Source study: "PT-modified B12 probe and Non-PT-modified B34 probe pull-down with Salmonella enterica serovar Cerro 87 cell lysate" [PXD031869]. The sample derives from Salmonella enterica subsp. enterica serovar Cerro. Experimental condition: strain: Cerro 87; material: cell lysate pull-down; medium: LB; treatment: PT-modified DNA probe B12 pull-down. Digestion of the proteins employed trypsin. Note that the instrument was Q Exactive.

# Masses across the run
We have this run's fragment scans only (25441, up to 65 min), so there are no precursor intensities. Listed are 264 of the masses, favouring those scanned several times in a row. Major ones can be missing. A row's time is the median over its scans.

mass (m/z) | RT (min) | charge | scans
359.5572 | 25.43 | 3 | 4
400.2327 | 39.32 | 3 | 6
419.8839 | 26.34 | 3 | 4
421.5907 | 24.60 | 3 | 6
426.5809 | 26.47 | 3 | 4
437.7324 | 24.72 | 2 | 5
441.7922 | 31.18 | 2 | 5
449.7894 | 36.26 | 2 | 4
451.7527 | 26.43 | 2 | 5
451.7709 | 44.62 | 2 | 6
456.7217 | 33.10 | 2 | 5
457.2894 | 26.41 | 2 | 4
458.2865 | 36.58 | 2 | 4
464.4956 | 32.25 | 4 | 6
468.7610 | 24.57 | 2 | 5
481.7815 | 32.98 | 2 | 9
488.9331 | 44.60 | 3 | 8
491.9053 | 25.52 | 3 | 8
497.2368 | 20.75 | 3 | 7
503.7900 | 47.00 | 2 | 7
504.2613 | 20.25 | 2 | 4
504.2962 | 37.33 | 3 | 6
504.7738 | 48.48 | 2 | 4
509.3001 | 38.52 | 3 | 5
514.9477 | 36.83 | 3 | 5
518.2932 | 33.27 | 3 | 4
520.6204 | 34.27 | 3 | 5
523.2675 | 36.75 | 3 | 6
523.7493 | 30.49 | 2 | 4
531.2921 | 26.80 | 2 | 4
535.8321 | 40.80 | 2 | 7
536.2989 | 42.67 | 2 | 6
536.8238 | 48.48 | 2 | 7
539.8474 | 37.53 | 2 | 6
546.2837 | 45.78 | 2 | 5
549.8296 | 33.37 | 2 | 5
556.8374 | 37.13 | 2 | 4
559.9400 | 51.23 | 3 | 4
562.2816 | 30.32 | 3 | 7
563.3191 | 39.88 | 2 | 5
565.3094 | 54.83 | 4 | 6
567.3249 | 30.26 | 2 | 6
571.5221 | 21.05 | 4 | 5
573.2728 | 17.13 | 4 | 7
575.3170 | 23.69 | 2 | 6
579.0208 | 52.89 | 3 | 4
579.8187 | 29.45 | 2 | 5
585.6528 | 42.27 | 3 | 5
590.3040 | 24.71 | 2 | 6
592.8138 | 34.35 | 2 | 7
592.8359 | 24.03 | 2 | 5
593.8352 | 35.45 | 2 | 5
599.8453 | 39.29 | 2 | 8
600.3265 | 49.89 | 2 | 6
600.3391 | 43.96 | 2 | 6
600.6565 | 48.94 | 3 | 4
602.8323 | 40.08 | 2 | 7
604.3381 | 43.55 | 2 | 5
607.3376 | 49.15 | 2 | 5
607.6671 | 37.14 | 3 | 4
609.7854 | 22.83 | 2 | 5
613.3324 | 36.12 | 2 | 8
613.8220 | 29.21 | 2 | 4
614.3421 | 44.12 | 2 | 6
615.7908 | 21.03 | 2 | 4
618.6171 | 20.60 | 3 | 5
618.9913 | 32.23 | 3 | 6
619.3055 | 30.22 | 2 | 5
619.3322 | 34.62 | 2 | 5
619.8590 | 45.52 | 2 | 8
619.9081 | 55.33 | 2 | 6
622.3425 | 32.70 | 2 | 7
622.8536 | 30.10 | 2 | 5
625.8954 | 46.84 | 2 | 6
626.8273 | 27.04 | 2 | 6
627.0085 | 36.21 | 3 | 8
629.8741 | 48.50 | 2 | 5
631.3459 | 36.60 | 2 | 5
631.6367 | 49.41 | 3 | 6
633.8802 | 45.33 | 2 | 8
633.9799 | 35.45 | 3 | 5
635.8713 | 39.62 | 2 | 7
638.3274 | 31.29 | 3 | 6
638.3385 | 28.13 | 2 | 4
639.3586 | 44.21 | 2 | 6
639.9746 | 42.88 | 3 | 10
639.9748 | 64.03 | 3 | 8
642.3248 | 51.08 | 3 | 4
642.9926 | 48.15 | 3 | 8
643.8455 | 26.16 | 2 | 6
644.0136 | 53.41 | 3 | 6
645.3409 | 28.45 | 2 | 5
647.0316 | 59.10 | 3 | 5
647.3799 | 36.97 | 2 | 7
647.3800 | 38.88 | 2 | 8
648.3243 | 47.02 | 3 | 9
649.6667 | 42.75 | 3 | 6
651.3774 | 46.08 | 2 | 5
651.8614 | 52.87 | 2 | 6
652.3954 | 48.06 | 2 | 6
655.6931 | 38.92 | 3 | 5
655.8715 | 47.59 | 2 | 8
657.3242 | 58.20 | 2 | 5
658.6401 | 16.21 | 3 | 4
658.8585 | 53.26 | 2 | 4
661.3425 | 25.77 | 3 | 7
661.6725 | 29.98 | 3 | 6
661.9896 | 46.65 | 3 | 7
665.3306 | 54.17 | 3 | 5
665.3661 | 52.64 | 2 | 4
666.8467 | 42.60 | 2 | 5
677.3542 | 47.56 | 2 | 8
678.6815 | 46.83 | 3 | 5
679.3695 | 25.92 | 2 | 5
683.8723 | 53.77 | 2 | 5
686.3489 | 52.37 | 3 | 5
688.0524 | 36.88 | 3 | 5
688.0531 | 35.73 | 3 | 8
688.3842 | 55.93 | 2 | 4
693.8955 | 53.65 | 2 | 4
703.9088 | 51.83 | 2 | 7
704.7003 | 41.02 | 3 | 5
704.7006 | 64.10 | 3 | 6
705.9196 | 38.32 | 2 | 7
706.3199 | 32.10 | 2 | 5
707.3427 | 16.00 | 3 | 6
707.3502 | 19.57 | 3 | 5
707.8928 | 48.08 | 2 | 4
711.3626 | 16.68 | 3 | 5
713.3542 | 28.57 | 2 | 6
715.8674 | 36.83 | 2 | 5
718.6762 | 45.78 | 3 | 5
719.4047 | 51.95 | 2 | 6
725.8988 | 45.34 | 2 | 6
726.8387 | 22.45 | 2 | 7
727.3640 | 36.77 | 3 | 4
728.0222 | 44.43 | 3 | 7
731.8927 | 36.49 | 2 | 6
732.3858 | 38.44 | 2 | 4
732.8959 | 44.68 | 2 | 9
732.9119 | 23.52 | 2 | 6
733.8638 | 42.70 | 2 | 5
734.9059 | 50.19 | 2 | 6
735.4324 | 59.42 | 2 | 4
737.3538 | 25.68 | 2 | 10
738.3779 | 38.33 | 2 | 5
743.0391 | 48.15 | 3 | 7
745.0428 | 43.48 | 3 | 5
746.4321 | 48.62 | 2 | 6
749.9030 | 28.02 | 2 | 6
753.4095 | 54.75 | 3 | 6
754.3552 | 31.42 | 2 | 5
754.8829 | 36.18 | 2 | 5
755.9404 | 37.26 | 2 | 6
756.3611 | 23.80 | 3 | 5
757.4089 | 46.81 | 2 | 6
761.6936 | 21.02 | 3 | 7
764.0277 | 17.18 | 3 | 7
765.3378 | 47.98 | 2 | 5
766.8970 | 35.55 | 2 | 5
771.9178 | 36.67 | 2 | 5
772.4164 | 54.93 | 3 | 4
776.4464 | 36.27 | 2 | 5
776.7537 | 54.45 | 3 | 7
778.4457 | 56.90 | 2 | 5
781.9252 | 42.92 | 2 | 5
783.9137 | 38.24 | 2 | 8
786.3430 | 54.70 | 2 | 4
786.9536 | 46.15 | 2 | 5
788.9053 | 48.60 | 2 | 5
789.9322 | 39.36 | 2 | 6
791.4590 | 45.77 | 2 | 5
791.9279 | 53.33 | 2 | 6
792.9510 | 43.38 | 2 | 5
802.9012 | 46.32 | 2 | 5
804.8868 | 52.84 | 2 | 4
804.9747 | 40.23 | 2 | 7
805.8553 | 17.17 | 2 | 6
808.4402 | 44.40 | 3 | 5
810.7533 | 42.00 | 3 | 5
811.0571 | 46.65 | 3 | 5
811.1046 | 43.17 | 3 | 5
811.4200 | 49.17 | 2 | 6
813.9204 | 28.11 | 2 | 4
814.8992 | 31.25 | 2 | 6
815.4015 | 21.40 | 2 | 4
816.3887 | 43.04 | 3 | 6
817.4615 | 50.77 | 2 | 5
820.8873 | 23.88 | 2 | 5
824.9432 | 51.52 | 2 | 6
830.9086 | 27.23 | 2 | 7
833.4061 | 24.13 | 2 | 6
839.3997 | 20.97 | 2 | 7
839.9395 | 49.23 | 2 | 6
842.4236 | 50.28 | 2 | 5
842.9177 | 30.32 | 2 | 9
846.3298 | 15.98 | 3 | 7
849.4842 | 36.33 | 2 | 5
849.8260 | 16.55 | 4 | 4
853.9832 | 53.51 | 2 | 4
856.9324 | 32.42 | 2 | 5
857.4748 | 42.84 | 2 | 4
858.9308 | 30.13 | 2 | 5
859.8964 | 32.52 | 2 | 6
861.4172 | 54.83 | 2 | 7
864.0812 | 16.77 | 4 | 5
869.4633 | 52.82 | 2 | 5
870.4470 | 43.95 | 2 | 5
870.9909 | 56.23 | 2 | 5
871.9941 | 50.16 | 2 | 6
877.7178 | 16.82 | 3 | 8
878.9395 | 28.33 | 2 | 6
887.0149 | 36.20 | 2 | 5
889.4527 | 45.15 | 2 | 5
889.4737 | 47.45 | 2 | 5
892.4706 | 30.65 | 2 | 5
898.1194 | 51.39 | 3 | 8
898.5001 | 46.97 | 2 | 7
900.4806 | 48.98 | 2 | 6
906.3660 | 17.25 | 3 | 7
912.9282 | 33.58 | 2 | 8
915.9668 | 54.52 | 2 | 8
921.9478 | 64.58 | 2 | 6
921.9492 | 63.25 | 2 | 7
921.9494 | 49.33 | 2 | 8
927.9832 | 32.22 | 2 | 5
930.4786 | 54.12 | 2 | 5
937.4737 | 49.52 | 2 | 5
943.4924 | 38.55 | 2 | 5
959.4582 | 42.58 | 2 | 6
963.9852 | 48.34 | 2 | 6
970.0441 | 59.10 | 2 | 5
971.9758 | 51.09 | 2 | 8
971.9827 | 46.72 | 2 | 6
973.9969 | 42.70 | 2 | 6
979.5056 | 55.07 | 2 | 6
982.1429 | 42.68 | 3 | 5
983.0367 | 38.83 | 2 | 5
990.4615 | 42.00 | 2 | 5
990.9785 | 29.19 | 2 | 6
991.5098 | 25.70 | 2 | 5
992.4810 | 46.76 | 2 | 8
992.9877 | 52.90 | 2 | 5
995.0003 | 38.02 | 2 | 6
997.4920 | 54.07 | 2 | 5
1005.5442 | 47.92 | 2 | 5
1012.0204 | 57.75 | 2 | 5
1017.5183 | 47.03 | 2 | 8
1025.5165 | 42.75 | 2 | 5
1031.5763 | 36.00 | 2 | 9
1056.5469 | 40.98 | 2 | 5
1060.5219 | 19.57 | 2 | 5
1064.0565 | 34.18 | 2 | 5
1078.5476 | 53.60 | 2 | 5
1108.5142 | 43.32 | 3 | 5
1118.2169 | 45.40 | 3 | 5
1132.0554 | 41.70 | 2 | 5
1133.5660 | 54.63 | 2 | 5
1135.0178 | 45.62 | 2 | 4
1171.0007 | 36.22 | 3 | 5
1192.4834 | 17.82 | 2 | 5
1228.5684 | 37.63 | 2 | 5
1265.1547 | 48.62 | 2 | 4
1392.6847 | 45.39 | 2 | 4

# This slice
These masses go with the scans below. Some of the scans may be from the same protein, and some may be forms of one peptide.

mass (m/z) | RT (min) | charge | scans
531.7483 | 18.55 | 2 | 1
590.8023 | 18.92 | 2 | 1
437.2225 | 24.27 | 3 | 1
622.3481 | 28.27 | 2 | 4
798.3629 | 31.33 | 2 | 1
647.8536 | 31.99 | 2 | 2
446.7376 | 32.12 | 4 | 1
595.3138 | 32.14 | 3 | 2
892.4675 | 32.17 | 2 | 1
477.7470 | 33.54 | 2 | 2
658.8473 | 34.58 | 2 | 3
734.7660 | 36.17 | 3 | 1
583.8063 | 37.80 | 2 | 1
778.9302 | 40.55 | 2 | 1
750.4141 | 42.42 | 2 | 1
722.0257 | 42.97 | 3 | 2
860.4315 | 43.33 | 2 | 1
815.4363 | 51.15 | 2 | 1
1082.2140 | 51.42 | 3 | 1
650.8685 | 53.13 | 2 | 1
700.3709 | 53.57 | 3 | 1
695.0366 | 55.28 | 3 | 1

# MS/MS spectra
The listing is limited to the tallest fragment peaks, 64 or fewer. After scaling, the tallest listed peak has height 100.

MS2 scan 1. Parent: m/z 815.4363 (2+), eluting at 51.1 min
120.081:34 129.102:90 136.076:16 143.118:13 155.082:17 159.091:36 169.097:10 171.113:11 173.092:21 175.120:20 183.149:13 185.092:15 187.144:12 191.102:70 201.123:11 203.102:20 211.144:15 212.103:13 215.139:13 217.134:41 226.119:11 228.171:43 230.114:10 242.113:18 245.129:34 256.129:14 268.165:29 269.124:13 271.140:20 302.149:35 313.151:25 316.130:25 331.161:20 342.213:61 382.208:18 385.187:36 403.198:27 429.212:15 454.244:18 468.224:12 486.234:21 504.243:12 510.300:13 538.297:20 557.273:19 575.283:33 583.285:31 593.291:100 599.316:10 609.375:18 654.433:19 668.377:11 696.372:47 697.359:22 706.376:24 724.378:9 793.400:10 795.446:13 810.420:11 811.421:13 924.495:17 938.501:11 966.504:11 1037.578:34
Likeliest peptide: VKNPGLWELPFGTTA
Chance of being right: 99%
Protein: NADH-quinone oxidoreductase subunit F (nuoF, P33901)
Fragment annotation:
  120.081 immonium F
  159.091 immonium W
  173.092 y2-H2O
  191.102 y2
  211.144 b2-NH3
  228.171 b2
  268.165 PGL internal
  269.124 NPG internal
  302.149 PFG internal
  331.161 y4-H2O
  342.213 b3
  382.208 NPGL internal
  403.198 PFGT internal
  429.212 LWE internal
  454.244 PGLW internal
  486.234 GLWE internal
  504.243 PFGTT internal
  575.283 y6-H2O
  583.285 PGLWE internal
  593.291 y6
  609.375 b6
  696.372 PGLWEL internal
  706.376 y7
  795.446 b7
  924.495 b8
  1037.578 b9

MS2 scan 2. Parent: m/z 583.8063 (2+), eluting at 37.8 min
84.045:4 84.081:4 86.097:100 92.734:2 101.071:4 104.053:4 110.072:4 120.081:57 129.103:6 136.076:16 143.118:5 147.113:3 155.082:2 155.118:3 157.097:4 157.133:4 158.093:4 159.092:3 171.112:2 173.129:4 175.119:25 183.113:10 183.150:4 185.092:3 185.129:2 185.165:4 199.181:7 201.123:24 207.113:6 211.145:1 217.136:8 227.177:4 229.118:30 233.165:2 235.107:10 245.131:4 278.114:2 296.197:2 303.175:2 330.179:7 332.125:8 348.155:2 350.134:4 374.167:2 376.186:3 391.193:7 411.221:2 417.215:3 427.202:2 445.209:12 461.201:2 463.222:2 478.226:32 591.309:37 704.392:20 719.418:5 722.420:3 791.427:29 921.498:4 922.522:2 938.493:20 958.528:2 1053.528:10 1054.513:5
Likeliest peptide: IDFSLISSER
Chance of being right: 99%
Protein: Ribonuclease R (rnr, A0A2T9QDE6)
Fragment annotation:
  84.045 immonium E-H2O
  86.097 immonium L/I
  120.081 immonium F
  158.093 y1-NH3
  175.119 y1
  199.181 LI-CO internal
  201.123 a2
  207.113 FS-CO internal
  227.177 LI internal
  229.118 b2
  235.107 FS internal
  332.125 DFS-H2O internal
  350.134 DFS internal
  374.167 y3-NH3
  376.186 b3
  391.193 y3
  445.209 b4-H2O
  461.201 y4-NH3
  463.222 b4
  478.226 y4
  591.309 y5
  704.392 y6
  791.427 y7
  938.493 y8
  1053.528 y9

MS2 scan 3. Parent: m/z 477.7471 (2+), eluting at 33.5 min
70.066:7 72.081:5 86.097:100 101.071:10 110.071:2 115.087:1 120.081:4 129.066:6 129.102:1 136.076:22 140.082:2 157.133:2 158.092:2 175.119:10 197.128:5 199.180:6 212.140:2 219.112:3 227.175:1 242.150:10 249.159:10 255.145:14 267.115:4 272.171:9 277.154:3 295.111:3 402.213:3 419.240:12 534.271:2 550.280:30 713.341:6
Likeliest peptide: GALYMFPR
Chance of being right: 99%
Protein: Glutamate-pyruvate aminotransferase AlaA (A6E75_17085, A0A2T9QC78)
Fragment annotation:
  70.066 immonium P
  86.097 immonium L/I
  101.071 a2
  120.081 immonium F
  129.066 b2
  136.076 immonium Y
  158.092 y1-NH3
  175.119 y1
  242.150 b3
  249.159 LY-CO internal
  255.145 y2-NH3
  267.115 YM-CO internal
  272.171 y2
  277.154 LY internal
  295.111 YM internal
  402.213 y3-NH3
  419.240 y3
  550.280 y4
  713.341 y5

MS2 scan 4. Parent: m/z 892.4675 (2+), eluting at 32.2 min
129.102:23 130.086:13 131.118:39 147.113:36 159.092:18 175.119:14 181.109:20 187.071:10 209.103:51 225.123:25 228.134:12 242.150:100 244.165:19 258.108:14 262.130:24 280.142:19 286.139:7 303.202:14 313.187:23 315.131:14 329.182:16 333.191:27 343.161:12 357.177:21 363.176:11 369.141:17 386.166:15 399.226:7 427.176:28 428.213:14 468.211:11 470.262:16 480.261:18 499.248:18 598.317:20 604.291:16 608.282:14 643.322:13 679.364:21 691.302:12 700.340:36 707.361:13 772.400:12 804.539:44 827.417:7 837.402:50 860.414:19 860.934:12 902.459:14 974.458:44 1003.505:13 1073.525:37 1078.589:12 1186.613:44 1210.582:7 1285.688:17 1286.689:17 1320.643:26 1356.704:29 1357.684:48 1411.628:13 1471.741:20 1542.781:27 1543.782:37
Likeliest peptide: LQADAVIVHHGYFWK
Chance of being right: 99%
Protein: GTP cyclohydrolase 1 type 2 homolog (ybgI, P67270)
Fragment annotation:
  129.102 y1-H2O
  130.086 y1-NH3
  147.113 y1
  159.092 immonium W
  187.071 AD internal
  225.123 b2-NH3
  242.150 b2
  258.108 ADA internal
  286.139 DAV internal
  313.187 b3
  315.131 QAD internal
  333.191 y2
  357.177 ADAV internal
  386.166 QADA internal
  399.226 DAVI internal
  428.213 b4
  480.261 y3
  499.248 b5
  598.317 b6
  643.322 y4
  700.340 y5
  827.417 y14-NH3²⁺
  837.402 y6
  974.458 y7
  1073.525 y8
  1186.613 y9
  1285.688 y10
  1286.689 y10 iso1
  1356.704 y11
  1471.741 y12
  1542.781 y13
  1543.782 y13 iso1

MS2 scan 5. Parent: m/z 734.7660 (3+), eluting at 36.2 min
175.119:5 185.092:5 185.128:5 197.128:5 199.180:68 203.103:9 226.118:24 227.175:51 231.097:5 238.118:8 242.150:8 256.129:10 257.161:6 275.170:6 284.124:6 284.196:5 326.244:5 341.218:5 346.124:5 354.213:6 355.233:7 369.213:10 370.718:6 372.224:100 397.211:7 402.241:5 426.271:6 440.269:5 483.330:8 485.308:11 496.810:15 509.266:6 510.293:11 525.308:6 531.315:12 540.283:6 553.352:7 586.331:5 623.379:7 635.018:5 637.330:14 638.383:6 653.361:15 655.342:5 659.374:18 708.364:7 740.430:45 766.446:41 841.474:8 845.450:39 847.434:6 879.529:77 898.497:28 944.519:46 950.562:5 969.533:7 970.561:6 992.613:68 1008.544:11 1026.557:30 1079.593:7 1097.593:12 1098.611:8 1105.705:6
Likeliest peptide: not identified

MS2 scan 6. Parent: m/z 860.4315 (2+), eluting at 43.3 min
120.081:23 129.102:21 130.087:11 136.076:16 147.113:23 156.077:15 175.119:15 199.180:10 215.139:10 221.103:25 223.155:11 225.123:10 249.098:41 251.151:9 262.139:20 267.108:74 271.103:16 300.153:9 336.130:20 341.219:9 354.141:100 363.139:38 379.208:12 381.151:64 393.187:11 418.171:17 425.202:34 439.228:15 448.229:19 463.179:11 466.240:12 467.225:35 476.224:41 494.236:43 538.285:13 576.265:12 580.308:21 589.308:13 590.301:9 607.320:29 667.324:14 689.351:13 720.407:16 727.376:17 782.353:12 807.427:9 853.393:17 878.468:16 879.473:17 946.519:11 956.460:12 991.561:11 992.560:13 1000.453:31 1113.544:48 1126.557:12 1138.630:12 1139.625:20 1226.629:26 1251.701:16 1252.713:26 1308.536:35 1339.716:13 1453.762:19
Likeliest peptide: EHNLIIFADEIYDK
Chance of being right: 99%
Protein: Glutamate-pyruvate aminotransferase AlaA (A6E75_17085, A0A2T9QC78)
Fragment annotation:
  120.081 immonium F
  129.102 y1-H2O
  130.087 y1-NH3
  136.076 immonium Y
  147.113 y1
  249.098 b2-H2O
  262.139 y2
  267.108 b2
  341.219 NLI internal
  363.139 b3-H2O
  381.151 b3
  425.202 y3
  463.179 FADE internal
  466.240 a4
  476.224 b4-H2O
  494.236 b4
  538.285 y4
  589.308 b5-H2O
  607.320 b5
  667.324 y5
  720.407 b6
  727.376 y12²⁺
  782.353 y6
  853.393 y7
  1000.453 y8
  1113.544 y9
  1226.629 y10
  1339.716 y11
  1453.762 y12

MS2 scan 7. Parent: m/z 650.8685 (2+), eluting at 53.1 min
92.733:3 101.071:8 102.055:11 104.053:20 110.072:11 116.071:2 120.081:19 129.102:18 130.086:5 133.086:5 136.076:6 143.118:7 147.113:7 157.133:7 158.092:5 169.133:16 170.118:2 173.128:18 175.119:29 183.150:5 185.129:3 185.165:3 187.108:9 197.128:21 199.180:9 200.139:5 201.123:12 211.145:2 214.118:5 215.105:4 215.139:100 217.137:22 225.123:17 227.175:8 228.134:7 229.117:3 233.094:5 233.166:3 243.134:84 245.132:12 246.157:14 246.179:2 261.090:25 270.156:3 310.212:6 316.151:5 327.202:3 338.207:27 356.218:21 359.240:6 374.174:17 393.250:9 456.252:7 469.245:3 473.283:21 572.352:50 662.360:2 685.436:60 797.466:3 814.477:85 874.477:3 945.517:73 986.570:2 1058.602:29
Likeliest peptide: ELLMEIVNIAR
Chance of being right: 99%
Protein: Glutamate-pyruvate aminotransferase AlaA (A6E75_17085, A0A2T9QC78)
Fragment annotation:
  102.055 a1
  104.053 immonium M
  157.133 IA-CO internal
  158.092 y1-NH3
  175.119 y1
  185.129 IA internal
  199.180 LL-CO internal
  200.139 NI-CO internal
  214.118 VN internal
  215.139 a2
  217.137 LM-CO internal
  225.123 b2-H2O
  227.175 LL internal
  228.134 NI internal
  233.094 ME-CO internal
  243.134 b2
  245.132 LM internal
  246.157 y2
  261.090 ME internal
  327.202 IVN internal
  338.207 b3-H2O
  356.218 b3
  359.240 y3
  374.174 LME internal
  456.252 y4-NH3
  469.245 b4-H2O
  473.283 y4
  572.352 y5
  685.436 y6
  814.477 y7
  945.517 y8
  1058.602 y9

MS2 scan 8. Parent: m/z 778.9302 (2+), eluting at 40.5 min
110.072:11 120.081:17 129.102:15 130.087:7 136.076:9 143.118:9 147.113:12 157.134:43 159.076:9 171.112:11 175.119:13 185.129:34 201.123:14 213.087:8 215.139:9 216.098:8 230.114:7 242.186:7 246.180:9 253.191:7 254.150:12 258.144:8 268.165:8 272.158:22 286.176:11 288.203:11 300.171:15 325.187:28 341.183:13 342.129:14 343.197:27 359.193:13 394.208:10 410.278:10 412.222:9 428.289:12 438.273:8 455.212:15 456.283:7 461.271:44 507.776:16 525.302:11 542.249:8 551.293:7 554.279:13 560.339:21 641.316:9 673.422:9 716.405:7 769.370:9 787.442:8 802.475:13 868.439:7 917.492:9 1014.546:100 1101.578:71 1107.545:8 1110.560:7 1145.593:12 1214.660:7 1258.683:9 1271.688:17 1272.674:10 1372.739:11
Likeliest peptide: ALTGLSPDEIVSQVK
Chance of being right: 99%
Protein: NADH-quinone oxidoreductase subunit F (nuoF, P33901)
Fragment annotation:
  129.102 y1-H2O
  130.087 y1-NH3
  143.118 GL-CO internal
  147.113 y1
  157.134 a2
  159.076 TG internal
  171.112 GL internal
  185.129 b2
  201.123 LS internal
  213.087 PD internal
  215.139 LT internal
  216.098 SQ internal
  246.180 y2
  254.150 LTG-H2O internal
  258.144 GLS internal
  268.165 b3-H2O
  272.158 LTG internal
  286.176 b3
  325.187 b4-H2O
  342.129 PDE internal
  343.197 b4
  359.193 TGLS internal
  428.289 a5
  438.273 b5-H2O
  455.212 PDEI internal
  456.283 b5
  461.271 y4
  507.776 y9²⁺
  525.302 b6-H2O
  551.293 y10²⁺
  554.279 PDEIV internal
  560.339 y5
  641.316 PDEIVS internal
  673.422 y6
  917.492 y8
  1014.546 y9
  1101.578 y10
  1214.660 y11
  1271.688 y12
  1372.739 y13

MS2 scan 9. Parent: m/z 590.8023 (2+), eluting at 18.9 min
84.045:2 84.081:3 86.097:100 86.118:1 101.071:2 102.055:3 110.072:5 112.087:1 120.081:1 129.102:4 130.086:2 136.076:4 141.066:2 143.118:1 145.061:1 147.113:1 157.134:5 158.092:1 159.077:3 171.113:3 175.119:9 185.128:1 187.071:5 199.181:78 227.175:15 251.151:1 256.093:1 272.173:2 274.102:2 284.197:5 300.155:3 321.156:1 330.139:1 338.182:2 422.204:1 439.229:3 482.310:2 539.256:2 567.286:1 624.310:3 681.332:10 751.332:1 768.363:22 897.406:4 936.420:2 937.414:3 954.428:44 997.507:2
Likeliest peptide: LIGESGGQTYR
Chance of being right: 99%
Protein: Ribonuclease R (rnr, A0A2T9QDE6)
Fragment annotation:
  84.045 immonium E-H2O
  86.097 immonium L/I
  101.071 immonium Q
  102.055 immonium E
  112.087 immonium R-NH3
  136.076 immonium Y
  143.118 IG-CO internal
  145.061 SG internal
  158.092 y1-NH3
  159.077 GE-CO internal
  171.113 IG internal
  175.119 y1
  187.071 GE internal
  199.181 a2
  227.175 b2
  256.093 GES-H2O internal
  274.102 GES internal
  284.197 b3
  300.155 IGE internal
  321.156 y2-NH3
  330.139 SGGQ internal
  338.182 y2
  422.204 y3-NH3
  439.229 y3
  567.286 y4
  624.310 y5
  681.332 y6
  751.332 y7-NH3
  768.363 y7
  897.406 y8
  936.420 y9-H2O
  954.428 y9

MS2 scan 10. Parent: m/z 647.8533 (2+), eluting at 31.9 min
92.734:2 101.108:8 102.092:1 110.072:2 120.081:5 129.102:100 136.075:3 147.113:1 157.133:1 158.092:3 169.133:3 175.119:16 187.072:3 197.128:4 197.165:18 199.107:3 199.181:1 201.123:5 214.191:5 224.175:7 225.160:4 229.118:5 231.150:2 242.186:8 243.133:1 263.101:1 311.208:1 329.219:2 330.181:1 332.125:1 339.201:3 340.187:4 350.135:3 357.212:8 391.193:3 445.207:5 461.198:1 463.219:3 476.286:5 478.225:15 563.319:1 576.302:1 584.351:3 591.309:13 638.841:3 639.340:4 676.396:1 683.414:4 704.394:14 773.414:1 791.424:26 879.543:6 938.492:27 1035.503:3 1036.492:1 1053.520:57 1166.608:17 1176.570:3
Against scan 2, the neutral mass is about 128.09 Da heavier. Recurring here: scan 2's y1, y3, y4, y7, y8 and y9. Shifted by that mass: that scan's b2 to 357.212 (b3 here), b4 to 591.309 (b5 here).
Likeliest peptide: KIDFSLISSER
Chance of being right: 99%
Protein: Ribonuclease R (rnr, A0A2T9QDE6)
Fragment annotation:
  101.108 a1
  120.081 immonium F
  158.092 y1-NH3
  175.119 y1
  201.123 SL internal
  214.191 a2
  224.175 b2-H2O
  225.160 b2-NH3
  229.118 ID internal
  242.186 b2
  263.101 DF internal
  329.219 a3
  332.125 DFS-H2O internal
  339.201 b3-H2O
  340.187 b3-NH3
  350.135 DFS internal
  357.212 b3
  391.193 y3
  461.198 y4-NH3
  463.219 IDFS internal
  478.225 y4
  563.319 a5
  591.309 b5
  638.841 precursor-H2O²⁺
  639.340 precursor-NH3²⁺
  704.394 b6
  773.414 y7-H2O
  791.424 y7
  938.492 y8
  1035.503 y9-H2O
  1036.492 y9-NH3
  1053.520 y9
  1166.608 y10

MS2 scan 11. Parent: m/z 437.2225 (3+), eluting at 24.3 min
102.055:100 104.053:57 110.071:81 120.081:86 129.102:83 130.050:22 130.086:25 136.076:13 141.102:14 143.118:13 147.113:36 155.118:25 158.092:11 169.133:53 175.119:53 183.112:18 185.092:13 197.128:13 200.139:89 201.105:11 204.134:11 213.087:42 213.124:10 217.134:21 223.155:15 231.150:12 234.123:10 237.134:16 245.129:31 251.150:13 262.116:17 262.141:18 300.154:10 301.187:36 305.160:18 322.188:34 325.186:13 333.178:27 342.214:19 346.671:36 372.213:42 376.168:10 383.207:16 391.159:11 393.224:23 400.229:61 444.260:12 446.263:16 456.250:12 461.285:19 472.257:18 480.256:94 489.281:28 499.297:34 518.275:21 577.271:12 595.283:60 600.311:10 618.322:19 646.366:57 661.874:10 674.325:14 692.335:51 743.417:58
Likeliest peptide: KVNFEPDSAFR
Chance of being right: 99%
Protein: Ribonuclease R (rnr, A0A2T9QDE6)
Fragment annotation:
  102.055 immonium E
  120.081 immonium F
  158.092 y1-NH3
  175.119 y1
  305.160 y2-NH3
  322.188 y2
  325.186 b3-NH3
  342.214 b3
  346.671 y6²⁺
  391.159 NFE internal
  393.224 y3
  461.285 a4
  472.257 b4-NH3
  480.256 y4
  489.281 b4
  577.271 y5-H2O
  595.283 y5
  600.311 b5-H2O
  618.322 b5
  674.325 y6-H2O
  692.335 y6
Likely interfering peptide: MPFVPQR [z=2] - b3 376.168, y3 400.229, y4 499.297, y5 646.366, y6 743.417

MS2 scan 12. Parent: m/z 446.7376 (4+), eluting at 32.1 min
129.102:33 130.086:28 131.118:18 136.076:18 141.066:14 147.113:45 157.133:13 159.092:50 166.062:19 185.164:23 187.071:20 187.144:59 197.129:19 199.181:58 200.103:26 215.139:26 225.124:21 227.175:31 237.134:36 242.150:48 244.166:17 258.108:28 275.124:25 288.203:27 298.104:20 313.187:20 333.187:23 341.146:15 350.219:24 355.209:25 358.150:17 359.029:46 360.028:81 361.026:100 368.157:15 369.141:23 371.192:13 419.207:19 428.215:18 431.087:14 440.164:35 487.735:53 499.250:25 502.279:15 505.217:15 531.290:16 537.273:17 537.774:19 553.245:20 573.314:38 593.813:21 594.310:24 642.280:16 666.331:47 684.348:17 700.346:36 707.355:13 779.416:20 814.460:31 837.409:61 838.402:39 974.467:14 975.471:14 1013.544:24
The same neutral mass as scan 4, in a different charge state and at about the same time. Recurring here: that scan's b2, b3, b4, b5, y1, y5, y6 and y7.
Likeliest peptide: LQADAVIVHHGYFWK
Chance of being right: 99%
Protein: GTP cyclohydrolase 1 type 2 homolog (ybgI, P67270)
Fragment annotation:
  129.102 y1-H2O
  130.086 y1-NH3
  136.076 immonium Y
  147.113 y1
  159.092 immonium W
  225.124 b2-NH3
  242.150 b2
  258.108 ADA internal
  313.187 b3
  350.219 IVH internal
  358.150 HGY internal
  419.207 y6²⁺
  428.215 b4
  487.735 y7²⁺
  499.250 b5
  505.217 HGYF internal
  537.273 y8²⁺
  537.774 y8²⁺ iso1
  593.813 y9²⁺
  594.310 y9²⁺ iso1
  700.346 y5
  837.409 y6
  974.467 y7
  975.471 y7 iso1

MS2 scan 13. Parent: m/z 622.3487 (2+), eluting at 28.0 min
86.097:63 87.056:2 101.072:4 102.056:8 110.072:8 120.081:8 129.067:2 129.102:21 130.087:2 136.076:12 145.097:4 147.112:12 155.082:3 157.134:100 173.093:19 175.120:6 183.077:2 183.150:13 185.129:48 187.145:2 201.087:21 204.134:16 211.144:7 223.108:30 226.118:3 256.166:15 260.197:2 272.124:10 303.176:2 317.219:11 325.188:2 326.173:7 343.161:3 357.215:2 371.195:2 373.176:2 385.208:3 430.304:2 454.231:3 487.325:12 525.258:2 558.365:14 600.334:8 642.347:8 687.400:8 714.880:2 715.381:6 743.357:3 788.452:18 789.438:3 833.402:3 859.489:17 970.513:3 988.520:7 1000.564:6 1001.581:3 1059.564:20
Likeliest peptide: AIAEATEAGLLGK
Chance of being right: 99%
Protein: NADH-quinone oxidoreductase subunit F (nuoF, P33901)
Fragment annotation:
  86.097 immonium L/I
  101.072 AG-CO internal
  102.056 immonium E
  129.067 AG internal
  129.102 y1-H2O
  130.087 y1-NH3
  145.097 AT-CO internal
  147.112 y1
  155.082 AT-H2O internal
  157.134 a2
  173.093 AT internal
  183.077 AE-H2O internal
  185.129 b2
  201.087 AE internal
  204.134 y2
  256.166 b3
  272.124 AEA internal
  317.219 y3
  357.215 a4
  371.195 EAGL internal
  385.208 b4
  430.304 y4
  487.325 y5
  558.365 y6
  687.400 y7
  788.452 y8
  859.489 y9
  970.513 y10-H2O
  1059.564 y11

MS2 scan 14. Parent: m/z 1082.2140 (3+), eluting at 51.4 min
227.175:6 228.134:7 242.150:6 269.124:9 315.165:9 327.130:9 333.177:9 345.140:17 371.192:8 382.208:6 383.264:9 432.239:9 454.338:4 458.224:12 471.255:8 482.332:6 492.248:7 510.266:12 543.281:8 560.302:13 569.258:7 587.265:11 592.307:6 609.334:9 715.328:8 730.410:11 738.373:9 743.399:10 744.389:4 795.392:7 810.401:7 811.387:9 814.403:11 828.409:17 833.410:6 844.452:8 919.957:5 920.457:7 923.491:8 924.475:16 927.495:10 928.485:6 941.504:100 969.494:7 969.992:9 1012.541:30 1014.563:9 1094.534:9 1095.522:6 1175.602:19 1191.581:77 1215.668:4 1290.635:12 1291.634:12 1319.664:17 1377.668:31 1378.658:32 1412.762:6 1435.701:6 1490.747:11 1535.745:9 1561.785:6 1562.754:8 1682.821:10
Likeliest peptide: NTELEQLINDKLNSAAISDYAPNGLQVEGK
Chance of being right: 99%
Protein: GTP cyclohydrolase 1 type 2 homolog (ybgI, P67270)
Fragment annotation:
  227.175 LI internal
  228.134 IN internal
  242.150 QL internal
  269.124 PNG internal
  315.165 y3-H2O
  327.130 b3-H2O
  333.177 y3
  345.140 b3
  371.192 LEQ internal
  382.208 PNGL internal
  432.239 y4
  458.224 b4
  471.255 y9²⁺
  510.266 PNGLQ internal
  543.281 y5-NH3
  560.302 y5
  569.258 b5-H2O
  587.265 b5
  609.334 PNGLQV internal
  715.328 b6
  730.410 y7
  810.401 b7-H2O
  811.387 b7-NH3
  828.409 b7
  844.452 y8
  923.491 b8-H2O
  924.475 b8-NH3
  941.504 b8
  969.494 b18-NH3²⁺
  969.992 b18-NH3²⁺ iso1
  1012.541 y10
  1175.602 y11
  1290.635 y12
  1291.634 y12 iso1
  1377.668 y13
  1490.747 y14
  1561.785 y15

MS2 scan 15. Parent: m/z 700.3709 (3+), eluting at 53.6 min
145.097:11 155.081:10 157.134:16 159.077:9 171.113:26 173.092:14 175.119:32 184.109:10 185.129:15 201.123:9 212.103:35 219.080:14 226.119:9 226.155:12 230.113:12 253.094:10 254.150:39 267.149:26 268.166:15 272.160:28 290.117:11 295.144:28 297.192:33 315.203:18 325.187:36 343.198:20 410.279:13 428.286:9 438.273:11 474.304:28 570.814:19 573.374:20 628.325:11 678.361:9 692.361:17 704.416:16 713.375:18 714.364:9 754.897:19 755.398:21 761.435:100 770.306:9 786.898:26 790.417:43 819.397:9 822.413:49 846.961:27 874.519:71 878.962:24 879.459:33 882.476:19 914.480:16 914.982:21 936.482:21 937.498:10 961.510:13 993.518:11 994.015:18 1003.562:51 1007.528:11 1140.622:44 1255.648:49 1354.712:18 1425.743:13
Likeliest peptide: LGTALAM[Oxidation]AVDHEIGMVSLVR
Chance of being right: 99%
Protein: NADH-quinone oxidoreductase subunit F (nuoF, P33901)
Fragment annotation:
  145.097 TA-CO internal
  155.081 TA-H2O internal
  157.134 AL-CO internal
  159.077 GT internal
  171.113 b2
  173.092 TA internal
  175.119 y1
  185.129 AL internal
  201.123 SL internal
  212.103 GTA-H2O internal
  219.080 AM[Oxidation] internal
  230.113 GTA internal
  253.094 DH internal
  254.150 b3-H2O
  272.160 b3
  290.117 AM[Oxidation]A internal
  315.203 a4
  325.187 b4-H2O
  343.198 b4
  438.273 b5-H2O
  474.304 y4
  570.814 y10²⁺
  573.374 y5
  628.325 y11²⁺
  704.416 y6
  713.375 y13²⁺
  754.897 y14-CH4SO²⁺
  755.398 y14-CH4SO²⁺ iso1
  761.435 y7
  786.898 y14²⁺
  790.417 y15-CH4SO²⁺
  822.413 y15²⁺
  846.961 y16-CH4SO²⁺
  874.519 y8
  878.962 y16²⁺
  879.459 y16²⁺ iso1
  882.476 y17-CH4SO²⁺
  914.480 y17²⁺
  914.982 y17²⁺ iso1
  961.510 y19-CH4SO²⁺
  993.518 y19²⁺
  994.015 y19²⁺ iso1
  1003.562 y9
  1140.622 y10
  1255.648 y11
  1354.712 y12
  1425.743 y13

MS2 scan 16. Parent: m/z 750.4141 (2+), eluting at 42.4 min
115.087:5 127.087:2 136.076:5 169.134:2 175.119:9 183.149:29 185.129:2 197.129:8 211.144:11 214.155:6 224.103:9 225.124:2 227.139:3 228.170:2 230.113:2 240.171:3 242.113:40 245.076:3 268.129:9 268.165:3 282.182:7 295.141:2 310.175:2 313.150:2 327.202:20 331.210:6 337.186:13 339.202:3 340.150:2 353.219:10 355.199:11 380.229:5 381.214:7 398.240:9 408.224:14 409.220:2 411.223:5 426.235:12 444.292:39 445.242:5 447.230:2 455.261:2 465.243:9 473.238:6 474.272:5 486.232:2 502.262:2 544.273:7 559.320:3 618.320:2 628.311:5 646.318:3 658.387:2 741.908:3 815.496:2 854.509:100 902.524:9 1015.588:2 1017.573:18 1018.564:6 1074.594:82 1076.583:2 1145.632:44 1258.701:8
Likeliest peptide: SGPLAGYPVVDLGVR
Chance of being right: 99%
Protein: Elongation factor G (fusA, P0A1H3)
Fragment annotation:
  136.076 immonium Y
  169.134 PV-CO internal
  175.119 y1
  183.149 PL-CO internal
  185.129 LA internal
  197.129 PV internal
  211.144 PL internal
  224.103 b3-H2O
  242.113 b3
  268.165 GPL internal
  282.182 PLA internal
  327.202 a4
  331.210 y3
  337.186 b4-H2O
  339.202 GPLA internal
  355.199 b4
  398.240 a5
  408.224 b5-H2O
  411.223 PVVD internal
  426.235 b5
  444.292 y4
  465.243 b6-H2O
  502.262 PLAGY internal
  559.320 y5
  618.320 a7
  628.311 b7-H2O
  646.318 b7
  658.387 y6
  854.509 y8
  1017.573 y9
  1074.594 y10
  1145.632 y11

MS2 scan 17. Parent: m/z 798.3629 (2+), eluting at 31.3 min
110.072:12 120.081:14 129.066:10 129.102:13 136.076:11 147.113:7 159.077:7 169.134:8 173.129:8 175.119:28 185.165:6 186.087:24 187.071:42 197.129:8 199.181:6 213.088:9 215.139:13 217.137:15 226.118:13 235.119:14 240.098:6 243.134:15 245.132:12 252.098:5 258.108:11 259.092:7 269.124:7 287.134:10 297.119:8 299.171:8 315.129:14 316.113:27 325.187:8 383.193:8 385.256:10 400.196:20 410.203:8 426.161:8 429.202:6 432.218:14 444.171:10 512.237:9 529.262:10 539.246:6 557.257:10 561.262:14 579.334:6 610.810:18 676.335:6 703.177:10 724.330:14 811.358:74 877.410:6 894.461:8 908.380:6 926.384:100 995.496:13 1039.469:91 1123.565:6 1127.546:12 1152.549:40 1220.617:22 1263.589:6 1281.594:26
Likeliest peptide: GAGEELLDSYEQER
Chance of being right: 99%
Protein: Alkyl hydroperoxide reductase subunit F (A6E75_11640, A0A2T9QEZ3)
Fragment annotation:
  129.066 b2
  136.076 immonium Y
  159.077 GE-CO internal
  175.119 y1
  186.087 b3
  187.071 GE internal
  215.139 EL-CO internal
  240.098 EQ-H2O internal
  243.134 EL internal
  258.108 EQ internal
  259.092 EE internal
  287.134 y2-NH3
  297.119 b4-H2O
  315.129 b4
  316.113 GEE internal
  426.161 b5-H2O
  432.218 y3
  444.171 b5
  529.262 a6
  539.246 b6-H2O
  557.257 b6
  561.262 y4
  724.330 y5
  811.358 y6
  908.380 y7-H2O
  926.384 y7
  1039.469 y8
  1152.549 y9
  1263.589 y10-H2O
  1281.594 y10

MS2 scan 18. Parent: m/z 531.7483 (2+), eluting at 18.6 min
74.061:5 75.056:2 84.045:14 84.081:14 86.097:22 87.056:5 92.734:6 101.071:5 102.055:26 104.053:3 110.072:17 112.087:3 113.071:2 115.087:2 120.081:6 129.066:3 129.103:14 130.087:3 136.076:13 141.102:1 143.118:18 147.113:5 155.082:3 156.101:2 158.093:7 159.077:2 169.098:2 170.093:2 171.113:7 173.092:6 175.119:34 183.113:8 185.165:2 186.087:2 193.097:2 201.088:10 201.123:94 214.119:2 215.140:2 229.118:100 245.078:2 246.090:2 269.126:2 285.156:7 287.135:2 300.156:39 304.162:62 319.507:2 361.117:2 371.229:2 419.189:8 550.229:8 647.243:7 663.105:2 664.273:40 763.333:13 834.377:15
Likeliest peptide: VEAVNMDER
Chance of being right: 99%
Protein: Ribonuclease R (rnr, A0A2T9QDE6)
Fragment annotation:
  84.045 immonium E-H2O
  87.056 immonium N
  102.055 immonium E
  104.053 immonium M
  112.087 immonium R-NH3
  143.118 AV-CO internal
  158.093 y1-NH3
  171.113 AV internal
  173.092 EA-CO internal
  175.119 y1
  201.088 EA internal
  201.123 a2
  214.119 VN internal
  229.118 b2
  245.078 DE internal
  246.090 NM internal
  285.156 AVN internal
  287.135 y2-NH3
  300.156 b3
  304.162 y2
  361.117 NMD internal
  419.189 y3
  550.229 y4
  647.243 y5-NH3
  664.273 y5
  834.377 y7

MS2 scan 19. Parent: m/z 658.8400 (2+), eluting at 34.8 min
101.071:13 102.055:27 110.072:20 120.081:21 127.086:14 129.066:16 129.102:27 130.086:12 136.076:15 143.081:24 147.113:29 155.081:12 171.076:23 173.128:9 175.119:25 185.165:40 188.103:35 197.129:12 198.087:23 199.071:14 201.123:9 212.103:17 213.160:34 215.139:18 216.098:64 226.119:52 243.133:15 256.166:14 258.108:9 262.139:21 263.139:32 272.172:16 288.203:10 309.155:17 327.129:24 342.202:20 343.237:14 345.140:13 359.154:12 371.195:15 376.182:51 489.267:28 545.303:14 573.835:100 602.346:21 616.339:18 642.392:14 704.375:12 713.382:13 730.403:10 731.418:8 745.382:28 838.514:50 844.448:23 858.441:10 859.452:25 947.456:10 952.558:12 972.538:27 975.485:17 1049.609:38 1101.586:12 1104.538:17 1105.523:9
Likeliest peptide: NTELEQLINDK
Chance of being right: 99%
Protein: GTP cyclohydrolase 1 type 2 homolog (ybgI, P67270)
Fragment annotation:
  101.071 immonium Q
  102.055 immonium E
  129.102 y1-H2O
  130.086 y1-NH3
  147.113 y1
  188.103 a2
  198.087 b2-H2O
  199.071 b2-NH3
  216.098 b2
  262.139 y2
  327.129 b3-H2O
  345.140 b3
  359.154 y3-NH3
  371.195 LEQ internal
  376.182 y3
  489.267 y4
  602.346 y5
  713.382 y6-NH3
  730.403 y6
  859.452 y7
  972.538 y8
  1101.586 y9
Likely interfering peptide: VLEMVEAGAELR [z=2] - y1 175.119, b2 213.160, y2 288.203, b3 342.202, y5 545.303, y6 616.339, y7 745.382, y8 844.448, y10 1104.538

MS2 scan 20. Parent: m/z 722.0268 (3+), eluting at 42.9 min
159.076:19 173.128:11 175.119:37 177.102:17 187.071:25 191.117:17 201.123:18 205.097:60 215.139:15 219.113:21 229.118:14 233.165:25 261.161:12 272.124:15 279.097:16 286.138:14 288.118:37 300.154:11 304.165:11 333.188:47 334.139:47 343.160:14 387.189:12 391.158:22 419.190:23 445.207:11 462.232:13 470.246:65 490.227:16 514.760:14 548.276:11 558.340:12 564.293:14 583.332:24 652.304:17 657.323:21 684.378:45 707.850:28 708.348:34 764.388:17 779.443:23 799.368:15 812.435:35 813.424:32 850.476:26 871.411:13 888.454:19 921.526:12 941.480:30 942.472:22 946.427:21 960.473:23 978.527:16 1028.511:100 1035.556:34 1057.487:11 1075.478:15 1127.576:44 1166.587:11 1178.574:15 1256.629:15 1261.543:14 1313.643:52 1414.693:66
Likeliest peptide: FGVDAFITGEVSEQTIHSAR
Chance of being right: 99%
Protein: GTP cyclohydrolase 1 type 2 homolog (ybgI, P67270)
Fragment annotation:
  159.076 TG internal
  175.119 y1
  177.102 a2
  187.071 DA internal
  191.117 AF-CO internal
  201.123 EV-CO internal
  205.097 b2
  215.139 IT internal
  219.113 AF internal
  229.118 EV internal
  233.165 FI-CO internal
  261.161 FI internal
  272.124 GVD internal
  286.138 VDA internal
  288.118 TGE internal
  304.165 b3
  333.188 y3
  334.139 DAF internal
  343.160 GVDA internal
  387.189 TGEV internal
  419.190 b4
  462.232 a5
  470.246 y4
  490.227 b5
  514.760 y9²⁺
  564.293 y10²⁺
  583.332 y5
  657.323 y12²⁺
  684.378 y6
  707.850 y13²⁺
  708.348 y13²⁺ iso1
  764.388 y14²⁺
  812.435 y7
  941.480 y8
  1028.511 y9
  1127.576 y10
  1256.629 y11
  1313.643 y12
  1414.693 y13

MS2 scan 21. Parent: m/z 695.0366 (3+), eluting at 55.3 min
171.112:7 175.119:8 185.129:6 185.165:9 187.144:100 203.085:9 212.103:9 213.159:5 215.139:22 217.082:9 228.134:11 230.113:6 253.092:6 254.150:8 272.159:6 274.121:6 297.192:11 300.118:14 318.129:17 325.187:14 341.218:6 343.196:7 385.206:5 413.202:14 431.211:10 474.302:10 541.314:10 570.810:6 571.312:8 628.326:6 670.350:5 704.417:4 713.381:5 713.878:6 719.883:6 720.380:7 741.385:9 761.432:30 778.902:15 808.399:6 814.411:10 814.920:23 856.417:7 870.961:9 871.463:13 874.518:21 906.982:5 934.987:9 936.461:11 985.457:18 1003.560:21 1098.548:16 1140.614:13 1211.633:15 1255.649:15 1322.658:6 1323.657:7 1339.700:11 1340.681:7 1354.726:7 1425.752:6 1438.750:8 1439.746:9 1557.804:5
Relative to scan 15, this peptide measures about 16.00 Da lighter. The peaks in common include that scan's y9, y10, y10²⁺, y11, y11²⁺, y12, y13 and y13²⁺. Moved by the same mass, divided by the ion's charge: scan 15's y14²⁺ to 778.902, y15²⁺ to 814.411, y16²⁺ to 870.961.
Likeliest peptide: LGTALAMAVDHEIGMVSLVR
Chance of being right: 99%
Protein: NADH-quinone oxidoreductase subunit F (nuoF, P33901)
Fragment annotation:
  171.112 b2
  175.119 y1
  212.103 GTA-H2O internal
  230.113 GTA internal
  254.150 b3-H2O
  272.159 b3
  274.121 AMA internal
  325.187 b4-H2O
  343.196 b4
  474.302 y4
  570.810 y10²⁺
  571.312 y10²⁺ iso1
  628.326 y11²⁺
  704.417 y6
  713.381 y13²⁺
  713.878 y13²⁺ iso1
  761.432 y7
  778.902 y14²⁺
  814.411 y15²⁺
  870.961 y16²⁺
  871.463 y16²⁺ iso1
  874.518 y8
  1003.560 y9
  1140.614 y10
  1255.649 y11
  1322.658 b13
  1323.657 b13 iso1
  1354.726 y12
  1425.752 y13

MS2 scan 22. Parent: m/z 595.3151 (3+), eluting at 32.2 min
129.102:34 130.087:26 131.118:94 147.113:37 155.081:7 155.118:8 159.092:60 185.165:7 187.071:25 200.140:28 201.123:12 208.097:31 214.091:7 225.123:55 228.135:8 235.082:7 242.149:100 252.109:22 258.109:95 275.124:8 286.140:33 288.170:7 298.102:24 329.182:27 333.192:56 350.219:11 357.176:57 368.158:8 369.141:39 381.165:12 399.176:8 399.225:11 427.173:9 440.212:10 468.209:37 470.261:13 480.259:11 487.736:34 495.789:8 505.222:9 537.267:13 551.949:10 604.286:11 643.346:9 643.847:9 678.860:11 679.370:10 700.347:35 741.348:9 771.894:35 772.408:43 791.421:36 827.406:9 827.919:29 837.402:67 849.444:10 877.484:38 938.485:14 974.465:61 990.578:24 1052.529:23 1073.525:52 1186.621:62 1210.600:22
Same neutral mass as scan 12, in a different charge state and at about the same time. Recurring here: scan 12's b2, y1, y5, y6, y7, y7²⁺ and y8²⁺.
Likeliest peptide: LQADAVIVHHGYFWK
Chance of being right: 99%
Protein: GTP cyclohydrolase 1 type 2 homolog (ybgI, P67270)
Fragment annotation:
  129.102 y1-H2O
  130.087 y1-NH3
  147.113 y1
  159.092 immonium W
  187.071 AD internal
  225.123 b2-NH3
  242.149 b2
  258.109 ADA internal
  275.124 HH internal
  286.140 DAV internal
  333.192 y2
  350.219 IVH internal
  357.176 ADAV internal
  368.158 GYF internal
  399.225 DAVI internal
  480.259 y3
  487.736 y7²⁺
  505.222 HGYF internal
  537.267 y8²⁺
  643.346 y10²⁺
  643.847 y10²⁺ iso1
  678.860 y11²⁺
  700.347 y5
  771.894 y13²⁺
  827.406 y14-NH3²⁺
  837.402 y6
  974.465 y7
  1073.525 y8
  1186.621 y9

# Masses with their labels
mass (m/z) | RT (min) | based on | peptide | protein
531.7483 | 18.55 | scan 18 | VEAVNMDER | rnr
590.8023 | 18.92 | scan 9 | LIGESGGQTYR | rnr
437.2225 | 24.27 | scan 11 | KVNFEPDSAFR | rnr
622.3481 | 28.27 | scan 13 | AIAEATEAGLLGK | nuoF
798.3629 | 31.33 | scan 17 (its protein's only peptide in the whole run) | GAGEELLDSYEQER | Alkyl hydroperoxide reductase subunit F (A0A2T9QEZ3) (rests on one peptide)
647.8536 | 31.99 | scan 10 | KIDFSLISSER | rnr
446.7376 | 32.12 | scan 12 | LQADAVIVHHGYFWK | ybgI
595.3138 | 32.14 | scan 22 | LQADAVIVHHGYFWK | ybgI
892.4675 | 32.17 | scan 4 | LQADAVIVHHGYFWK | ybgI
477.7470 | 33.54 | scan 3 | GALYMFPR | Glutamate-pyruvate aminotransferase AlaA (A0A2T9QC78)
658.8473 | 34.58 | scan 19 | NTELEQLINDK | ybgI
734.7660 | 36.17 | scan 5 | unassigned | -
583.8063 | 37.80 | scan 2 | IDFSLISSER | rnr
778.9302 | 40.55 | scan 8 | ALTGLSPDEIVSQVK | nuoF
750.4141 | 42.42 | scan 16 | SGPLAGYPVVDLGVR | fusA
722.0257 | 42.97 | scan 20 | FGVDAFITGEVSEQTIHSAR | ybgI
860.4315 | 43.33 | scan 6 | EHNLIIFADEIYDK | Glutamate-pyruvate aminotransferase AlaA (A0A2T9QC78)
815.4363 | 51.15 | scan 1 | VKNPGLWELPFGTTA | nuoF
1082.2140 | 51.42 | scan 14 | NTELEQLINDKLNSAAISDYAPNGLQVEGK | ybgI
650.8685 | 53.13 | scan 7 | ELLMEIVNIAR | Glutamate-pyruvate aminotransferase AlaA (A0A2T9QC78)
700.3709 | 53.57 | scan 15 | LGTALAM[Oxidation]AVDHEIGMVSLVR | nuoF
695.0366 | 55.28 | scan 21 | LGTALAMAVDHEIGMVSLVR | nuoF

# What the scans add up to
- Scans 1, 8, 13, 15 and 21: 4 peptides of NADH-quinone oxidoreductase subunit F (nuoF, P33901). These scans cover residues 41-55, 146-158, 256-270 and 321-340 of its 445 residues.
- Scans 2, 9, 10, 11 and 18: 5 peptides of Ribonuclease R (rnr, A0A2T9QDE6). These scans cover residues 691-701, 710-729 and 759-769 of its 812 residues.
- Scans 3, 6 and 7: 3 peptides of Glutamate-pyruvate aminotransferase AlaA (A6E75_17085, A0A2T9QC78). These scans cover residues 188-212 and 330-337 of its 404 residues.
- Scans 4, 12, 14, 19, 20 and 22: 4 peptides of GTP cyclohydrolase 1 type 2 homolog (ybgI, P67270). These scans cover residues 3-32, 55-69 and 185-204 of its 247 residues.